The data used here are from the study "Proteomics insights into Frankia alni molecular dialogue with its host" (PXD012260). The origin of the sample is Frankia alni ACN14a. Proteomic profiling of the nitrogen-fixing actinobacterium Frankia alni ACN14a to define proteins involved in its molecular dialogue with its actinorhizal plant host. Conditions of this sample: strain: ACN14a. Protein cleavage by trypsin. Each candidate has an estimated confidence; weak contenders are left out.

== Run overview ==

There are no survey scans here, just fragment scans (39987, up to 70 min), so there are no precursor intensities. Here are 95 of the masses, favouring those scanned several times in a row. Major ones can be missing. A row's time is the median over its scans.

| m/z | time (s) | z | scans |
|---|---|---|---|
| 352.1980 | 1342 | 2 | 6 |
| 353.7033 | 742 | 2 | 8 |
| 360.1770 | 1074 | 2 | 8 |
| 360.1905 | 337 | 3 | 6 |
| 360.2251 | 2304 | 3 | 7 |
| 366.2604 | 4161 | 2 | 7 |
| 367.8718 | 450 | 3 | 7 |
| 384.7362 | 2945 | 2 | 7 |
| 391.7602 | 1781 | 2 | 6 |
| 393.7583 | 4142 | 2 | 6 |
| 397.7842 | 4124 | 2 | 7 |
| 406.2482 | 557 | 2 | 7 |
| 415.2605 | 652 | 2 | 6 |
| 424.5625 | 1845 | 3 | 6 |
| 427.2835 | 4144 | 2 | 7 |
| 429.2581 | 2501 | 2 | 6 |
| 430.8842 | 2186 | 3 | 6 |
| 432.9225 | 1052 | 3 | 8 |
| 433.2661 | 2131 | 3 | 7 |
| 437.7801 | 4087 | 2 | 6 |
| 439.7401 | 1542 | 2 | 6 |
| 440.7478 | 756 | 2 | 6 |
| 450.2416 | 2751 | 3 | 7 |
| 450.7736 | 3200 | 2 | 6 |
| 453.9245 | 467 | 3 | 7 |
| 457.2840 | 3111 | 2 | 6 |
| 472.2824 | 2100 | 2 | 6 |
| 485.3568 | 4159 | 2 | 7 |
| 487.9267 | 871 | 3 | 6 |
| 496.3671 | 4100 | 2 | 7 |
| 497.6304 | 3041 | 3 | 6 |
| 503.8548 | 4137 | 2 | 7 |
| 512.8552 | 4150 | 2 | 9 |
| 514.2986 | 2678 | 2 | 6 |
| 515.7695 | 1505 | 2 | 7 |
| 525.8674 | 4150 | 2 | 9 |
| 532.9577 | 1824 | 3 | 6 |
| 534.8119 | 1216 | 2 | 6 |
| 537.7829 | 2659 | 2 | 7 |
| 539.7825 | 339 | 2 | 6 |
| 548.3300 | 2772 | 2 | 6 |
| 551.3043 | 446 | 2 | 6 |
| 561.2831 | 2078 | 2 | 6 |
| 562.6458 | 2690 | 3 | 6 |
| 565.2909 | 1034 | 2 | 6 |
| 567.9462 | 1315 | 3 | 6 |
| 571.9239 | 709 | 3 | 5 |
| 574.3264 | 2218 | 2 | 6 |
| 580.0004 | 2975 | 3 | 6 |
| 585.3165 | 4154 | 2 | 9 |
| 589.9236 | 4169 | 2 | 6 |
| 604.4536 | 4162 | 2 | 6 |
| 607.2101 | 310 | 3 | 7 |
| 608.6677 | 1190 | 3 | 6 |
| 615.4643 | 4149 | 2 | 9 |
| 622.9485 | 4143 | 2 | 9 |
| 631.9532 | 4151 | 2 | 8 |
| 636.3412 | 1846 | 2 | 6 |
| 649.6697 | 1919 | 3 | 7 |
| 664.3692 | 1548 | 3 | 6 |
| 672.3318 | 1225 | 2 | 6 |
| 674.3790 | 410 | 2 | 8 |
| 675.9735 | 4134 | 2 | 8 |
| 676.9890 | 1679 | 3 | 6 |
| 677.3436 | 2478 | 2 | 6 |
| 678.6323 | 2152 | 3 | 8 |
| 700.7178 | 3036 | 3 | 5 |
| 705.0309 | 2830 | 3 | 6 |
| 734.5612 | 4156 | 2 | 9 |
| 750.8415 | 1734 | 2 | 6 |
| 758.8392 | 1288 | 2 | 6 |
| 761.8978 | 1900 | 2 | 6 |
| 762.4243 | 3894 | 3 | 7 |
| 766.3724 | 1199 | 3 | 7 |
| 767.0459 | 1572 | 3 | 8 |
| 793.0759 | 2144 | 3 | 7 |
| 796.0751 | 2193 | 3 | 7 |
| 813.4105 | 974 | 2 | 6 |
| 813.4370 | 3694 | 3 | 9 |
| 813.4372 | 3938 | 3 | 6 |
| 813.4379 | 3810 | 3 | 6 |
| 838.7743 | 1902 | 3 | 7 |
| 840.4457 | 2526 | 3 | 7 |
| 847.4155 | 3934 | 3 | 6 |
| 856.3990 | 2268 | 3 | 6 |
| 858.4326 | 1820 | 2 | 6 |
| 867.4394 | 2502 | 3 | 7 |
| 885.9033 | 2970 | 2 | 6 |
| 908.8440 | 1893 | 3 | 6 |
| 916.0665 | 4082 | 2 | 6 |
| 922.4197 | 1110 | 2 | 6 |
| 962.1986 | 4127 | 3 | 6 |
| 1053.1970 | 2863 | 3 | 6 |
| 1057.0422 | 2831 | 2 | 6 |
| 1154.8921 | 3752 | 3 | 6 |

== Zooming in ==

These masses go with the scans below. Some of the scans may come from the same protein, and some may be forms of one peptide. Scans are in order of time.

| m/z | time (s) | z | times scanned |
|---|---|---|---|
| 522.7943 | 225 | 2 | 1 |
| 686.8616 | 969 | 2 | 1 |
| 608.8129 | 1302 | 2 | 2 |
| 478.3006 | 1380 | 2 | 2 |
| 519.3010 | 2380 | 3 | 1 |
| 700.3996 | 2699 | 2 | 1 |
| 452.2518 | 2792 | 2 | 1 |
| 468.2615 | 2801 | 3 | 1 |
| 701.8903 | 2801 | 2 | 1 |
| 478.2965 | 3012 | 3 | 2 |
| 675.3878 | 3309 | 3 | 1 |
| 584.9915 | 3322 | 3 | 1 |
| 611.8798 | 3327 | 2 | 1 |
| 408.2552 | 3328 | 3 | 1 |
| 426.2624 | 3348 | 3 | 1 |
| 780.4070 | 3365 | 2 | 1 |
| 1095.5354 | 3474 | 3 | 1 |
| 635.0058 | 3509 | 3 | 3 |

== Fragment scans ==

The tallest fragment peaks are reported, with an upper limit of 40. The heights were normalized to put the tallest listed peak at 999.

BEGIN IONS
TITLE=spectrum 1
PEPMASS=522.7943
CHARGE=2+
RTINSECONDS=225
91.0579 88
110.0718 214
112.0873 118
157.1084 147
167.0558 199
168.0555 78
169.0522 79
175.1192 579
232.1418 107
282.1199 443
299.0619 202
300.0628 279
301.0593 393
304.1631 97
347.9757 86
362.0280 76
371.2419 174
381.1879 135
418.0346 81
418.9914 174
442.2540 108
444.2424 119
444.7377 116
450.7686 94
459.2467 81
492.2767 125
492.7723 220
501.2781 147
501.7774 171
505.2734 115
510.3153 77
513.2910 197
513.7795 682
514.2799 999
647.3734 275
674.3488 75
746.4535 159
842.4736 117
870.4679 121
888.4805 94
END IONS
Candidate: SGHVHRPVR
Match confidence: 99%
Labelled peaks:
110.0718,H immonium
112.0873,R-NH3 immonium
157.1084,y1-H2O
175.1192,y1
282.1199,b3
371.2419,y3
381.1879,b4
442.2540,y7-NH3^2
450.7686,y7^2
510.3153,y4-NH3
514.2799,prec-NH3^2
647.3734,y5-NH3
674.3488,b6
842.4736,a8
870.4679,b8

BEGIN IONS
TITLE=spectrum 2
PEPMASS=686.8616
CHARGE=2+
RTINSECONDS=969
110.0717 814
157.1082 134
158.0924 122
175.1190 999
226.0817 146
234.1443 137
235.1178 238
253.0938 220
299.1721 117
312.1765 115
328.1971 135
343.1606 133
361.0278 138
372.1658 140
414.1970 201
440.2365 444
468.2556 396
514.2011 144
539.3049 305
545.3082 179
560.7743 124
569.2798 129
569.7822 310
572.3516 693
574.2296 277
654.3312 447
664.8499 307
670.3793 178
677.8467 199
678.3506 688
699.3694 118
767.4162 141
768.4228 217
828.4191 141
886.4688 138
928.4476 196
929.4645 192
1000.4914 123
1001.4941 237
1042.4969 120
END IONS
Candidate: RAALTGEETPTAR
Match confidence: 90%
Labelled peaks:
157.1082,y1-H2O
158.0924,y1-NH3
175.1190,y1
545.3082,y5
677.8467,prec-H2O^2
678.3506,prec-NH3^2
699.3694,b7
828.4191,b8
929.4645,b9
Probably mixed in: ENSNC[+57.0215]IDVGAHR/2 at m/z 686.31, with y2 312.1765, y4 440.2365, y5 539.3049, y6 654.3312, y7 767.4162

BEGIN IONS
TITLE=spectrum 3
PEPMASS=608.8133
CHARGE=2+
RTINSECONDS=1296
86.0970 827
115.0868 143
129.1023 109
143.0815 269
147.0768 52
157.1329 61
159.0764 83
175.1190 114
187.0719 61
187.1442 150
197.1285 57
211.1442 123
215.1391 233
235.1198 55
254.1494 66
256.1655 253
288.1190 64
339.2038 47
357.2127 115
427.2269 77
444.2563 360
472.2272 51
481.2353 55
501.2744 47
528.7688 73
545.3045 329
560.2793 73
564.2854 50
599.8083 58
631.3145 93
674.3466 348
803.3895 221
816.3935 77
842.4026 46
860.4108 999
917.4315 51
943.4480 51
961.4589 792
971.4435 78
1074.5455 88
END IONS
Candidate: AALTGEETPTAR
Match confidence: 99%
Labelled peaks:
86.0970,L/I immonium
115.0868,a2
143.0815,b2
159.0764,internal-TG
175.1190,y1
187.0719,internal-GE
187.1442,internal-LT-CO
197.1285,internal-LT-H2O
215.1391,internal-LT
256.1655,b3
288.1190,internal-TGE
339.2038,b4-H2O
357.2127,b4
427.2269,y4-NH3
444.2563,y4
472.2272,y9-H2O^2
481.2353,y9^2
528.7688,y10-H2O^2
545.3045,y5
564.2854,y11-H2O^2
599.8083,prec-H2O^2
674.3466,y6
803.3895,y7
842.4026,y8-H2O
860.4108,y8
943.4480,y9-H2O
961.4589,y9
1074.5455,y10

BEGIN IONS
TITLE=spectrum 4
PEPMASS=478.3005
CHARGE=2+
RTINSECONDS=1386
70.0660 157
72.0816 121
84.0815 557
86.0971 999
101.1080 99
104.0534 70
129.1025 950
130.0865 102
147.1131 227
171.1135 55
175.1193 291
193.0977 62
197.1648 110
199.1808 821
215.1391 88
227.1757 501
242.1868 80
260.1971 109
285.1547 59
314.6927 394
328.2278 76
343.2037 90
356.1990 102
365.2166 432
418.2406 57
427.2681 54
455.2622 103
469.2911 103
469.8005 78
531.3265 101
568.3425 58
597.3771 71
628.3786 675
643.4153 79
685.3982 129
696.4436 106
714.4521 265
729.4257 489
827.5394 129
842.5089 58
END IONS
Candidate: IITPLKDR
Match confidence: 99%
Labelled peaks:
70.0660,P immonium
84.0815,K-NH3 immonium
86.0971,L/I immonium
101.1080,K immonium
175.1193,y1
199.1808,a2
215.1391,internal-IT
227.1757,b2
242.1868,internal-LK
314.6927,y5^2
365.2166,y6^2
418.2406,y3
469.2911,prec-H2O^2
531.3265,y4
628.3786,y5
729.4257,y6
842.5089,y7

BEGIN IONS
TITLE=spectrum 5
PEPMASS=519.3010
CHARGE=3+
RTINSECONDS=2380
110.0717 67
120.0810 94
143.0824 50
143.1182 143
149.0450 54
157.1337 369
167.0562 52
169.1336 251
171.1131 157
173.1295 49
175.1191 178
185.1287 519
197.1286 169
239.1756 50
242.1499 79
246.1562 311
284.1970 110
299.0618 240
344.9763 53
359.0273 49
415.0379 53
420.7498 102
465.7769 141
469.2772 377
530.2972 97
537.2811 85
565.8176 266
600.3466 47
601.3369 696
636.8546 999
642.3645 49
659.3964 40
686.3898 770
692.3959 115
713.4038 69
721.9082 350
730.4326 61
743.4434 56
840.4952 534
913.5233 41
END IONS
Candidate: LAVAAAETVAASAVRR
Match confidence: 99%
Labelled peaks:
143.0824,internal-AA
143.1182,internal-AV-CO
157.1337,a2
171.1131,internal-AV
175.1191,y1
185.1287,b2
242.1499,internal-AVA
284.1970,b3
465.7769,y9^2
530.2972,y10^2
565.8176,y11^2
601.3369,y12^2
636.8546,y13^2
642.3645,y6-NH3
659.3964,y6
686.3898,y14^2
713.4038,y7-NH3
721.9082,y15^2
730.4326,y7
913.5233,y9-NH3

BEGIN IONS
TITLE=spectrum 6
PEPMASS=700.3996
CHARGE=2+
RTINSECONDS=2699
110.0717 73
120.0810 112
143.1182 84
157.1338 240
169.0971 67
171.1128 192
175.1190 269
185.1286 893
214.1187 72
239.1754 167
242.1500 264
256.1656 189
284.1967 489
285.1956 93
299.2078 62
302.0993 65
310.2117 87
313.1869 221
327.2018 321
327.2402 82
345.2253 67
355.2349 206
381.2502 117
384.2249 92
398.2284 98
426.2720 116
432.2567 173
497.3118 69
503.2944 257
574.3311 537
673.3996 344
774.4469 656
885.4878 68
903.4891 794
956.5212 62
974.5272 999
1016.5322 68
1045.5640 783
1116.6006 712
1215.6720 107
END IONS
Relative to scan 5, the neutral mass is about 156.10 Da lighter. The peaks in common include that scan's b2, b3 and y1. Moved by the same mass: that scan's y6 to 503.2944 (y5 here), y7 to 574.3311 (y6 here).
Candidate: LAVAAAETVAASAVR
Match confidence: 99%
Labelled peaks:
143.1182,internal-AV-CO
157.1338,a2
171.1128,internal-AV
175.1190,y1
185.1286,b2
214.1187,internal-AAA
242.1500,internal-AVA
284.1967,b3
313.1869,internal-AVAA
327.2402,a4
345.2253,y3
355.2349,b4
426.2720,b5
432.2567,y4
497.3118,b6
503.2944,y5
574.3311,y6
673.3996,y7
774.4469,y8
885.4878,y9-H2O
903.4891,y9
956.5212,y10-H2O
974.5272,y10
1045.5640,y11
1116.6006,y12
1215.6720,y13

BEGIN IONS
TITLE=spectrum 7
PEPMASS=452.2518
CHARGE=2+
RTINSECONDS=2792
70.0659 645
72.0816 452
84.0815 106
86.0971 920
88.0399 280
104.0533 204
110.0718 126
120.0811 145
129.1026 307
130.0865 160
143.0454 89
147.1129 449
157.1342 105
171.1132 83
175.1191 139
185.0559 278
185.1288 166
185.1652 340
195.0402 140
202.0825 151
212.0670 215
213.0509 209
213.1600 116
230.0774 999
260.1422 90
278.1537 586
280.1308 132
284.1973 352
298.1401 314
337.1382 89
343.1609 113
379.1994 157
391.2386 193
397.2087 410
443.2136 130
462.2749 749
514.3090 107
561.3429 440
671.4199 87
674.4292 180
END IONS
Candidate: DNLVALMK
Match confidence: 99%
Labelled peaks:
72.0816,V immonium
84.0815,K-NH3 immonium
86.0971,L/I immonium
88.0399,a1
104.0533,M immonium
129.1026,y1-H2O
130.0865,y1-NH3
147.1129,y1
157.1342,internal-AL-CO
171.1132,internal-VA
185.1288,internal-AL
185.1652,internal-LV-CO
202.0825,a2
212.0670,b2-H2O
213.0509,b2-NH3
213.1600,internal-LV
230.0774,b2
260.1422,y2-H2O
278.1537,y2
284.1973,internal-LVA
343.1609,b3
391.2386,y3
462.2749,y4
561.3429,y5
674.4292,y6

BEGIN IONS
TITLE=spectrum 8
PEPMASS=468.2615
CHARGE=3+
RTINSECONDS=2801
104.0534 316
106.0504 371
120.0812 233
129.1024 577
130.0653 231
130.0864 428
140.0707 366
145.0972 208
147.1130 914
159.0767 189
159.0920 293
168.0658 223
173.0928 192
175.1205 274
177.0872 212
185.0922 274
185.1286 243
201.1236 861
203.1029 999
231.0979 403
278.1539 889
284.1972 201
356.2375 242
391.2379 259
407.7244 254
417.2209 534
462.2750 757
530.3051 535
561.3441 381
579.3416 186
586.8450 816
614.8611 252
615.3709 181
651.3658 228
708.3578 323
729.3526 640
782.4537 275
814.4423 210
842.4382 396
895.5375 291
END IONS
Against scan 7, this peptide measures about 499.27 Da heavier. The peaks in common include scan 7's y1, y2, y3, y4 and y5. Moved by the same mass: scan 7's b2 to 729.3526 (b6 here), b3 to 842.4382 (b7 here).
Candidate: TELRDNLVALMK
Match confidence: 99%
Labelled peaks:
104.0534,M immonium
129.1024,y1-H2O
130.0864,y1-NH3
147.1130,y1
185.1286,internal-AL
203.1029,a2
231.0979,b2
278.1539,y2
284.1972,internal-LVA
391.2379,y3
462.2750,y4
530.3051,y9^2
561.3441,y5
586.8450,y10^2
651.3658,y11^2
729.3526,b6
814.4423,a7
842.4382,b7

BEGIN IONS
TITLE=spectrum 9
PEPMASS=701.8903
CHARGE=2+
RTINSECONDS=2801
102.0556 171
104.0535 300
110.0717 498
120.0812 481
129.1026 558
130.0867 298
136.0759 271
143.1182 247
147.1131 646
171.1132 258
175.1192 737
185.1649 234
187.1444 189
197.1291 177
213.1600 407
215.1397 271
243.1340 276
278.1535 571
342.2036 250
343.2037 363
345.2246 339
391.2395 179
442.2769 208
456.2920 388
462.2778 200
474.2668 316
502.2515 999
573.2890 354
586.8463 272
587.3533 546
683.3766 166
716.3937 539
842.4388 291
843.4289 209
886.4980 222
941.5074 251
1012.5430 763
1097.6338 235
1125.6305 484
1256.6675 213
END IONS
The same neutral mass as scan 8, in a different charge state and at about the same time. The peaks in common include that scan's b7, y1, y2, y3, y4 and y10^2.
Candidate: TELRDNLVALMK
Match confidence: 99%
Labelled peaks:
102.0556,E immonium
104.0535,M immonium
129.1026,y1-H2O
130.0867,y1-NH3
147.1131,y1
278.1535,y2
391.2395,y3
462.2778,y4
586.8463,y10^2
842.4388,b7
941.5074,b8
1012.5430,b9
1097.6338,a10
1125.6305,b10
1256.6675,b11

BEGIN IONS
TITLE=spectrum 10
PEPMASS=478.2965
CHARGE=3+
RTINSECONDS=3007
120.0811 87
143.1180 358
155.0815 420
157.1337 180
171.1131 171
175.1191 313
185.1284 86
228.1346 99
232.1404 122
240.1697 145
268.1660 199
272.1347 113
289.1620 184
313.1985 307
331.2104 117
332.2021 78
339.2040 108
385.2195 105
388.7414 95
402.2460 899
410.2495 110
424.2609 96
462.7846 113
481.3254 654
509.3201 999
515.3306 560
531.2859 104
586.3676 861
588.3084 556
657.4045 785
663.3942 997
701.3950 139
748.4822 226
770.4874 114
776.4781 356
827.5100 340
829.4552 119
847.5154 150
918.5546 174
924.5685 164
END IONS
Candidate: RVGPVPGLAAILNR
Match confidence: 99%
Labelled peaks:
120.0811,b2-NH3^2
155.0815,internal-GP
157.1337,internal-LA-CO
175.1191,y1
185.1284,internal-LA
268.1660,internal-PGL
272.1347,y2-NH3
289.1620,y2
313.1985,b3
332.2021,b7^2
339.2040,internal-PGLA
385.2195,y3-NH3
388.7414,b8^2
402.2460,y3
410.2495,b4
424.2609,b9^2
462.7846,y9^2
481.3254,a5
509.3201,b5
515.3306,y4
586.3676,y5
657.4045,y6
663.3942,b7
748.4822,a8
770.4874,y7
776.4781,b8
827.5100,y8
847.5154,b9
918.5546,b10
924.5685,y9
Probably mixed in: AVGFVQGAIGEAVGR/3 at m/z 477.60, with b2 171.1131, b3 228.1346, y2 232.1404, y3 331.2104, y5 531.2859, y6 588.3084, y7 701.3950, y9 829.4552

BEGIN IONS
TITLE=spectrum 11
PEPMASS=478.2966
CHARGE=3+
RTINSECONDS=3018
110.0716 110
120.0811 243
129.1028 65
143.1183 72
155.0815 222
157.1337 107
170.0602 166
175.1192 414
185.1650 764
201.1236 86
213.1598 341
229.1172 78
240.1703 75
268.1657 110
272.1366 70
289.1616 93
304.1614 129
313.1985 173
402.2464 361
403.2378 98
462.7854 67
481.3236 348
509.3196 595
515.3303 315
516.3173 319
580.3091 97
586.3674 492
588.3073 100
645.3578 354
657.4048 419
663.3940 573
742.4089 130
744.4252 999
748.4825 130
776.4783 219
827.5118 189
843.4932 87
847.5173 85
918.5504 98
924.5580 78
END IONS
Same precursor as scan 10 and at about the same time. Shared peaks include that scan's y2, y3, y4, y5, y6, y8, y9 and y9^2.
Candidate: RVGPVPGLAAILNR
Match confidence: 99%
Labelled peaks:
120.0811,b2-NH3^2
155.0815,internal-GP
175.1192,y1
268.1657,internal-PGL
272.1366,y2-NH3
289.1616,y2
313.1985,b3
402.2464,y3
462.7854,y9^2
481.3236,a5
509.3196,b5
515.3303,y4
516.3173,b11^2
586.3674,y5
657.4048,y6
663.3940,b7
748.4825,a8
776.4783,b8
827.5118,y8
847.5173,b9
918.5504,b10
924.5580,y9

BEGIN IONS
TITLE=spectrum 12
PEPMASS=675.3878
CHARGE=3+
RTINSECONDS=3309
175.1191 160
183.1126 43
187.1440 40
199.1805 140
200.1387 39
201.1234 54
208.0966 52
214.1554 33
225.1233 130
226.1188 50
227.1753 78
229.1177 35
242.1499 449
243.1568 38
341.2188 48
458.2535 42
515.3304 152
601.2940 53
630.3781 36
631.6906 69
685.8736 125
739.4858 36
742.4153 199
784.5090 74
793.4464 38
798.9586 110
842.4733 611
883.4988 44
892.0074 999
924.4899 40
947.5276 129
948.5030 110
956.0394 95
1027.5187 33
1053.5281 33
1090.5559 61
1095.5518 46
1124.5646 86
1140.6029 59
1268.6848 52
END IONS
Candidate: IQVSLLNVLEERDIQVR
Match confidence: 99%
Labelled peaks:
175.1191,y1
183.1126,internal-SL-H2O
199.1805,internal-LL-CO
201.1234,internal-SL
214.1554,a2
225.1233,b2-NH3
227.1753,internal-LL
229.1177,internal-DI
242.1499,b2
341.2188,b3
458.2535,y7^2
515.3304,y4
685.8736,y11^2
742.4153,y12^2
798.9586,y13^2
842.4733,y14^2
883.4988,y15-NH3^2
892.0074,y15^2
947.5276,y16-NH3^2
956.0394,y16^2
1027.5187,y8-NH3
1140.6029,y9-NH3

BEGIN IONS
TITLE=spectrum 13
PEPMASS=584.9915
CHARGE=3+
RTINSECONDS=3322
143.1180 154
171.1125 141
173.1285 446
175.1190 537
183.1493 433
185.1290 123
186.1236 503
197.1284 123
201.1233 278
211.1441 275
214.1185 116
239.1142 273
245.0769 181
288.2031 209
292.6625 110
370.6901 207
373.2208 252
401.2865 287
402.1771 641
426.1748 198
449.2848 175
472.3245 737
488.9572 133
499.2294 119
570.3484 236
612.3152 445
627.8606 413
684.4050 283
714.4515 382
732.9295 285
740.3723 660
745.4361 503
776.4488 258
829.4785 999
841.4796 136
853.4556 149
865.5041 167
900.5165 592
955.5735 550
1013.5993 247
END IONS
Candidate: THYPLQLADELALIR
Match confidence: 99%
Labelled peaks:
175.1190,y1
183.1493,internal-PL-CO
185.1290,internal-LA
211.1441,internal-PL
239.1142,b2
245.0769,internal-DE
288.2031,y2
370.6901,b6^2
401.2865,y3
402.1771,b3
472.3245,y4
499.2294,b4
612.3152,b5
714.4515,y6
740.3723,b6
829.4785,y7
853.4556,b7
900.5165,y8
1013.5993,y9

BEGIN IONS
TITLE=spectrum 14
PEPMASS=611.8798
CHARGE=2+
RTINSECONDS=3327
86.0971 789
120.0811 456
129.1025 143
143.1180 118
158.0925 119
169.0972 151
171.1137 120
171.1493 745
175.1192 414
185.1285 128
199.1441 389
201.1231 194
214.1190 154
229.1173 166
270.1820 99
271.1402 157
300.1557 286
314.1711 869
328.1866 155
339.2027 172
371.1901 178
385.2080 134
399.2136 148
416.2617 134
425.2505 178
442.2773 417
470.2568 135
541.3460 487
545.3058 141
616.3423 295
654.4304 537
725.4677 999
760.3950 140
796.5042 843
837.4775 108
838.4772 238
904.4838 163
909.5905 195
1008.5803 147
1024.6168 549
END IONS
Candidate: VVDLAAIVPAVR
Match confidence: 99%
Labelled peaks:
86.0971,L/I immonium
143.1180,internal-AV-CO
158.0925,y1-NH3
169.0972,internal-PA
171.1137,internal-AV
171.1493,a2
175.1192,y1
185.1285,internal-LA
199.1441,b2
201.1231,internal-DL-CO
229.1173,internal-DL
300.1557,internal-DLA
314.1711,b3
328.1866,internal-VDL
371.1901,internal-DLAA
425.2505,y4-NH3
442.2773,y4
541.3460,y5
654.4304,y6
725.4677,y7
796.5042,y8
909.5905,y9
1024.6168,y10

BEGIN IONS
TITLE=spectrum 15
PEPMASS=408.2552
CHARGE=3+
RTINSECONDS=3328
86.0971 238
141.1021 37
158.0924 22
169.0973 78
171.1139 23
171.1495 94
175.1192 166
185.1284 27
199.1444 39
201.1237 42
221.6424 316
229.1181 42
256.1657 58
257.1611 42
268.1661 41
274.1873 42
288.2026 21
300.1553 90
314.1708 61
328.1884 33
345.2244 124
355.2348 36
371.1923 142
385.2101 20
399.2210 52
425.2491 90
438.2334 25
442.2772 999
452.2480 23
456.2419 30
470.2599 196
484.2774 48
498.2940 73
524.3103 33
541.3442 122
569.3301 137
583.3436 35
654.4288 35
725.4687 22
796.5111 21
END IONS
The same neutral mass as scan 14, at another charge and at about the same time. The peaks in common include scan 14's b2, b3, y1, y4, y5, y6, y7 and y8.
Candidate: VVDLAAIVPAVR
Match confidence: 99%
Labelled peaks:
86.0971,L/I immonium
141.1021,internal-PA-CO
158.0924,y1-NH3
169.0973,internal-PA
171.1139,internal-AV
171.1495,a2
175.1192,y1
185.1284,internal-LA
199.1444,b2
201.1237,internal-DL-CO
221.6424,y4^2
229.1181,internal-DL
256.1657,internal-LAA
257.1611,y2-NH3
268.1661,internal-VPA
274.1873,y2
300.1553,internal-DLA
314.1708,b3
328.1884,internal-VDL
345.2244,y3
355.2348,internal-AAIV
371.1923,internal-DLAA
399.2210,internal-VDLA
425.2491,y4-NH3
442.2772,y4
498.2940,b5
541.3442,y5
569.3301,b6
654.4288,y6
725.4687,y7
796.5111,y8

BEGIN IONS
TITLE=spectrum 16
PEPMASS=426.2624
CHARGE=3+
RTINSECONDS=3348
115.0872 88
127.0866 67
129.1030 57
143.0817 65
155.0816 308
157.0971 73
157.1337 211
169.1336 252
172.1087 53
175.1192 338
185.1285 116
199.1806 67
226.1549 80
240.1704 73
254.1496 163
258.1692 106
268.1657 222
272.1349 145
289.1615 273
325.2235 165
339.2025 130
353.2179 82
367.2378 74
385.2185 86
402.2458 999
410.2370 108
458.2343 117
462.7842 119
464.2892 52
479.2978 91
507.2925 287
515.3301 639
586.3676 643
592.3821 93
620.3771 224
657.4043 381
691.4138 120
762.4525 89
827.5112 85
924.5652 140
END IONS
Relative to scan 10, this peptide measures about 156.10 Da lighter. The peaks in common include scan 10's y2, y3, y4, y5, y6, y8, y9 and y9^2. Moved by the same mass: that scan's b3 to 157.0971 (b2 here), b4 to 254.1496 (b3 here), b5 to 353.2179 (b4 here), b7 to 507.2925 (b6 here), b8 to 620.3771 (b7 here).
Candidate: VGPVPGLAAILNR
Match confidence: 99%
Labelled peaks:
115.0872,internal-AA-CO
127.0866,internal-GP-CO
129.1030,a2
143.0817,internal-AA
155.0816,internal-GP
157.0971,b2
157.1337,internal-LA-CO
175.1192,y1
185.1285,internal-LA
226.1549,a3
254.1496,b3
258.1692,y4^2
268.1657,internal-PGL
272.1349,y2-NH3
289.1615,y2
325.2235,a4
339.2025,internal-PGLA
353.2179,b4
385.2185,y3-NH3
402.2458,y3
410.2370,internal-PGLAA
462.7842,y9^2
464.2892,internal-PVPGL
479.2978,a6
507.2925,b6
515.3301,y4
586.3676,y5
592.3821,a7
620.3771,b7
657.4043,y6
691.4138,b8
762.4525,b9
827.5112,y8
924.5652,y9

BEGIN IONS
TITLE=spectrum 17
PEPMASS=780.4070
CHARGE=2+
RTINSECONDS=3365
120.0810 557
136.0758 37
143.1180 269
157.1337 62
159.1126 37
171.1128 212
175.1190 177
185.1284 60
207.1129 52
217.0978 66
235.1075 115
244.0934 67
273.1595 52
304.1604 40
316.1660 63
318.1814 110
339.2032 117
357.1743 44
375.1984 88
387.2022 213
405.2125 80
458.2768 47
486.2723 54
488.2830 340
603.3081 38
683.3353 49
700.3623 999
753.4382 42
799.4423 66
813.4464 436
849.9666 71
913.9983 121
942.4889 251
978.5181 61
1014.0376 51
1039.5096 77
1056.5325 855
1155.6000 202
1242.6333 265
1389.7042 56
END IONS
Candidate: GIFSVNELPDLAER
Match confidence: 99%
Labelled peaks:
120.0810,F immonium
143.1180,a2
157.1337,internal-LA-CO
171.1128,b2
175.1190,y1
185.1284,internal-LA
207.1129,internal-FS-CO
217.0978,internal-FS-H2O
235.1075,internal-FS
244.0934,internal-NE
304.1604,y2
318.1814,b3
357.1743,internal-NEL
375.1984,y3
387.2022,b4-H2O
405.2125,b4
486.2723,b5-H2O
488.2830,y4
603.3081,y5
683.3353,y6-NH3
700.3623,y6
813.4464,y7
942.4889,y8
1039.5096,y9-NH3
1056.5325,y9
1155.6000,y10
1242.6333,y11
1389.7042,y12

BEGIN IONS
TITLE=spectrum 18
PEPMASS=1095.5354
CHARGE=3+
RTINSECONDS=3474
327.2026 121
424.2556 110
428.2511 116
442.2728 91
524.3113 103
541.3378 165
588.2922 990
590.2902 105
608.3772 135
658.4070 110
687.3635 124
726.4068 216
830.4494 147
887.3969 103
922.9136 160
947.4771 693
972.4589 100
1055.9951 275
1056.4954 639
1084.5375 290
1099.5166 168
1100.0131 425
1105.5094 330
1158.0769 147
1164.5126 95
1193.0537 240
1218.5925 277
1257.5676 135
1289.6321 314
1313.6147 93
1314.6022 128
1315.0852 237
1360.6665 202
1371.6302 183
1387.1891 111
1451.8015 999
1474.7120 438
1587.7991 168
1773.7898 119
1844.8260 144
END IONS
Candidate: TLVNLLDEWSPAVAGC[+57.0215]EIN[+0.9840]DHPYVPVC[+57.0215]GR as its M+2 isotope
Match confidence: 90%
Labelled peaks:
327.2026,internal-LVN
428.2511,b4
524.3113,b5-NH3
541.3378,b5
588.2922,y5
687.3635,y6
887.3969,y15^2
922.9136,y16^2
947.4771,y8
972.4589,y17^2
1056.4954,y19^2
1084.5375,y9
1100.0131,y20^2
1193.0537,y21^2
1257.5676,y22^2
1314.6022,y11
1315.0852,y23^2
1371.6302,y24^2
1773.7898,y15
1844.8260,y16

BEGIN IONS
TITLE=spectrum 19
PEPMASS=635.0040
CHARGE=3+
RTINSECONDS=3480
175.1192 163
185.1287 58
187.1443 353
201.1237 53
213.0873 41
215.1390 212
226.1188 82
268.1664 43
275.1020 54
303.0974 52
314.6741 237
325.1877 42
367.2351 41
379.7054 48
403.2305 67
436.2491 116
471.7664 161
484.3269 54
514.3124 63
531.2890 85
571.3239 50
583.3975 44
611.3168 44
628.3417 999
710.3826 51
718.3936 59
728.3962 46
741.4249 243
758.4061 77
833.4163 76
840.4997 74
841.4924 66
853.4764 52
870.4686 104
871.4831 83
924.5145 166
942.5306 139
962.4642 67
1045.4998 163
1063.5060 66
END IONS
Candidate: FPGIVGFDETVLPQVER
Match confidence: 99%
Labelled peaks:
175.1192,y1
201.1237,internal-TV
226.1188,internal-PQ
268.1664,internal-PGI
314.6741,y5^2
325.1877,internal-PQV
367.2351,internal-PGIV
403.2305,y3
531.2890,y4
571.3239,b6
611.3168,y5-NH3
628.3417,y5
718.3936,b7
741.4249,y6
833.4163,b8
840.4997,y7
924.5145,y8-NH3
962.4642,b9
1045.4998,b10-H2O
1063.5060,b10

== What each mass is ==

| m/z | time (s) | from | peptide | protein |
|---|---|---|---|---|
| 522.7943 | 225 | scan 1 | SGHVHRPVR | Magnesium chelatase (Q0RCI7) |
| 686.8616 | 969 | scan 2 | RAALTGEETPTAR | Magnesium chelatase (Q0RCI7) |
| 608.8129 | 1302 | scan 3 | AALTGEETPTAR | Magnesium chelatase (Q0RCI7) |
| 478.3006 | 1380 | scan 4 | IITPLKDR | Magnesium chelatase (Q0RCI7) |
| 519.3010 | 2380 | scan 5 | LAVAAAETVAASAVRR | Magnesium chelatase (Q0RCI7) |
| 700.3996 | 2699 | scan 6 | LAVAAAETVAASAVR | Magnesium chelatase (Q0RCI7) |
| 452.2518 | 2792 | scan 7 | DNLVALMK | Magnesium chelatase (Q0RCI7) |
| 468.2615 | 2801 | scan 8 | TELRDNLVALMK | Magnesium chelatase (Q0RCI7) |
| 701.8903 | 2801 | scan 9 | TELRDNLVALMK | Magnesium chelatase (Q0RCI7) |
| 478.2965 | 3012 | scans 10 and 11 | RVGPVPGLAAILNR | Magnesium chelatase (Q0RCI7) |
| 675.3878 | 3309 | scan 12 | IQVSLLNVLEERDIQVR | Magnesium chelatase (Q0RCI7) |
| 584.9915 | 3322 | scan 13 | THYPLQLADELALIR | Magnesium chelatase (Q0RCI7) |
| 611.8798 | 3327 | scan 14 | VVDLAAIVPAVR | Magnesium chelatase (Q0RCI7) |
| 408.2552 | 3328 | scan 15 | VVDLAAIVPAVR | Magnesium chelatase (Q0RCI7) |
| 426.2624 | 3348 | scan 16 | VGPVPGLAAILNR | Magnesium chelatase (Q0RCI7) |
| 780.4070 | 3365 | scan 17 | GIFSVNELPDLAER | Magnesium chelatase (Q0RCI7) |
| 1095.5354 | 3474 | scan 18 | TLVNLLDEWSPAVAGC[+57.0215]EIN[+0.9840]DHPYVPVC[+57.0215]GR as its M+2 isotope | Magnesium chelatase (Q0RCI7) |
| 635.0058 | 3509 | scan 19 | FPGIVGFDETVLPQVER | Magnesium chelatase (Q0RCI7) |

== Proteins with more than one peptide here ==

- Scans 1, 2, 3, 4, 5, 6, 7, 8, 9, 10, 11, 12, 13, 14, 15, 16, 17, 18 and 19: 16 peptides of Magnesium chelatase (FRAAL6214, Q0RCI7). These scans cover residues 7-27, 33-49, 73-101, 170-200, 227-234, 241-255, 303-342 and 407-420 of its 462 residues.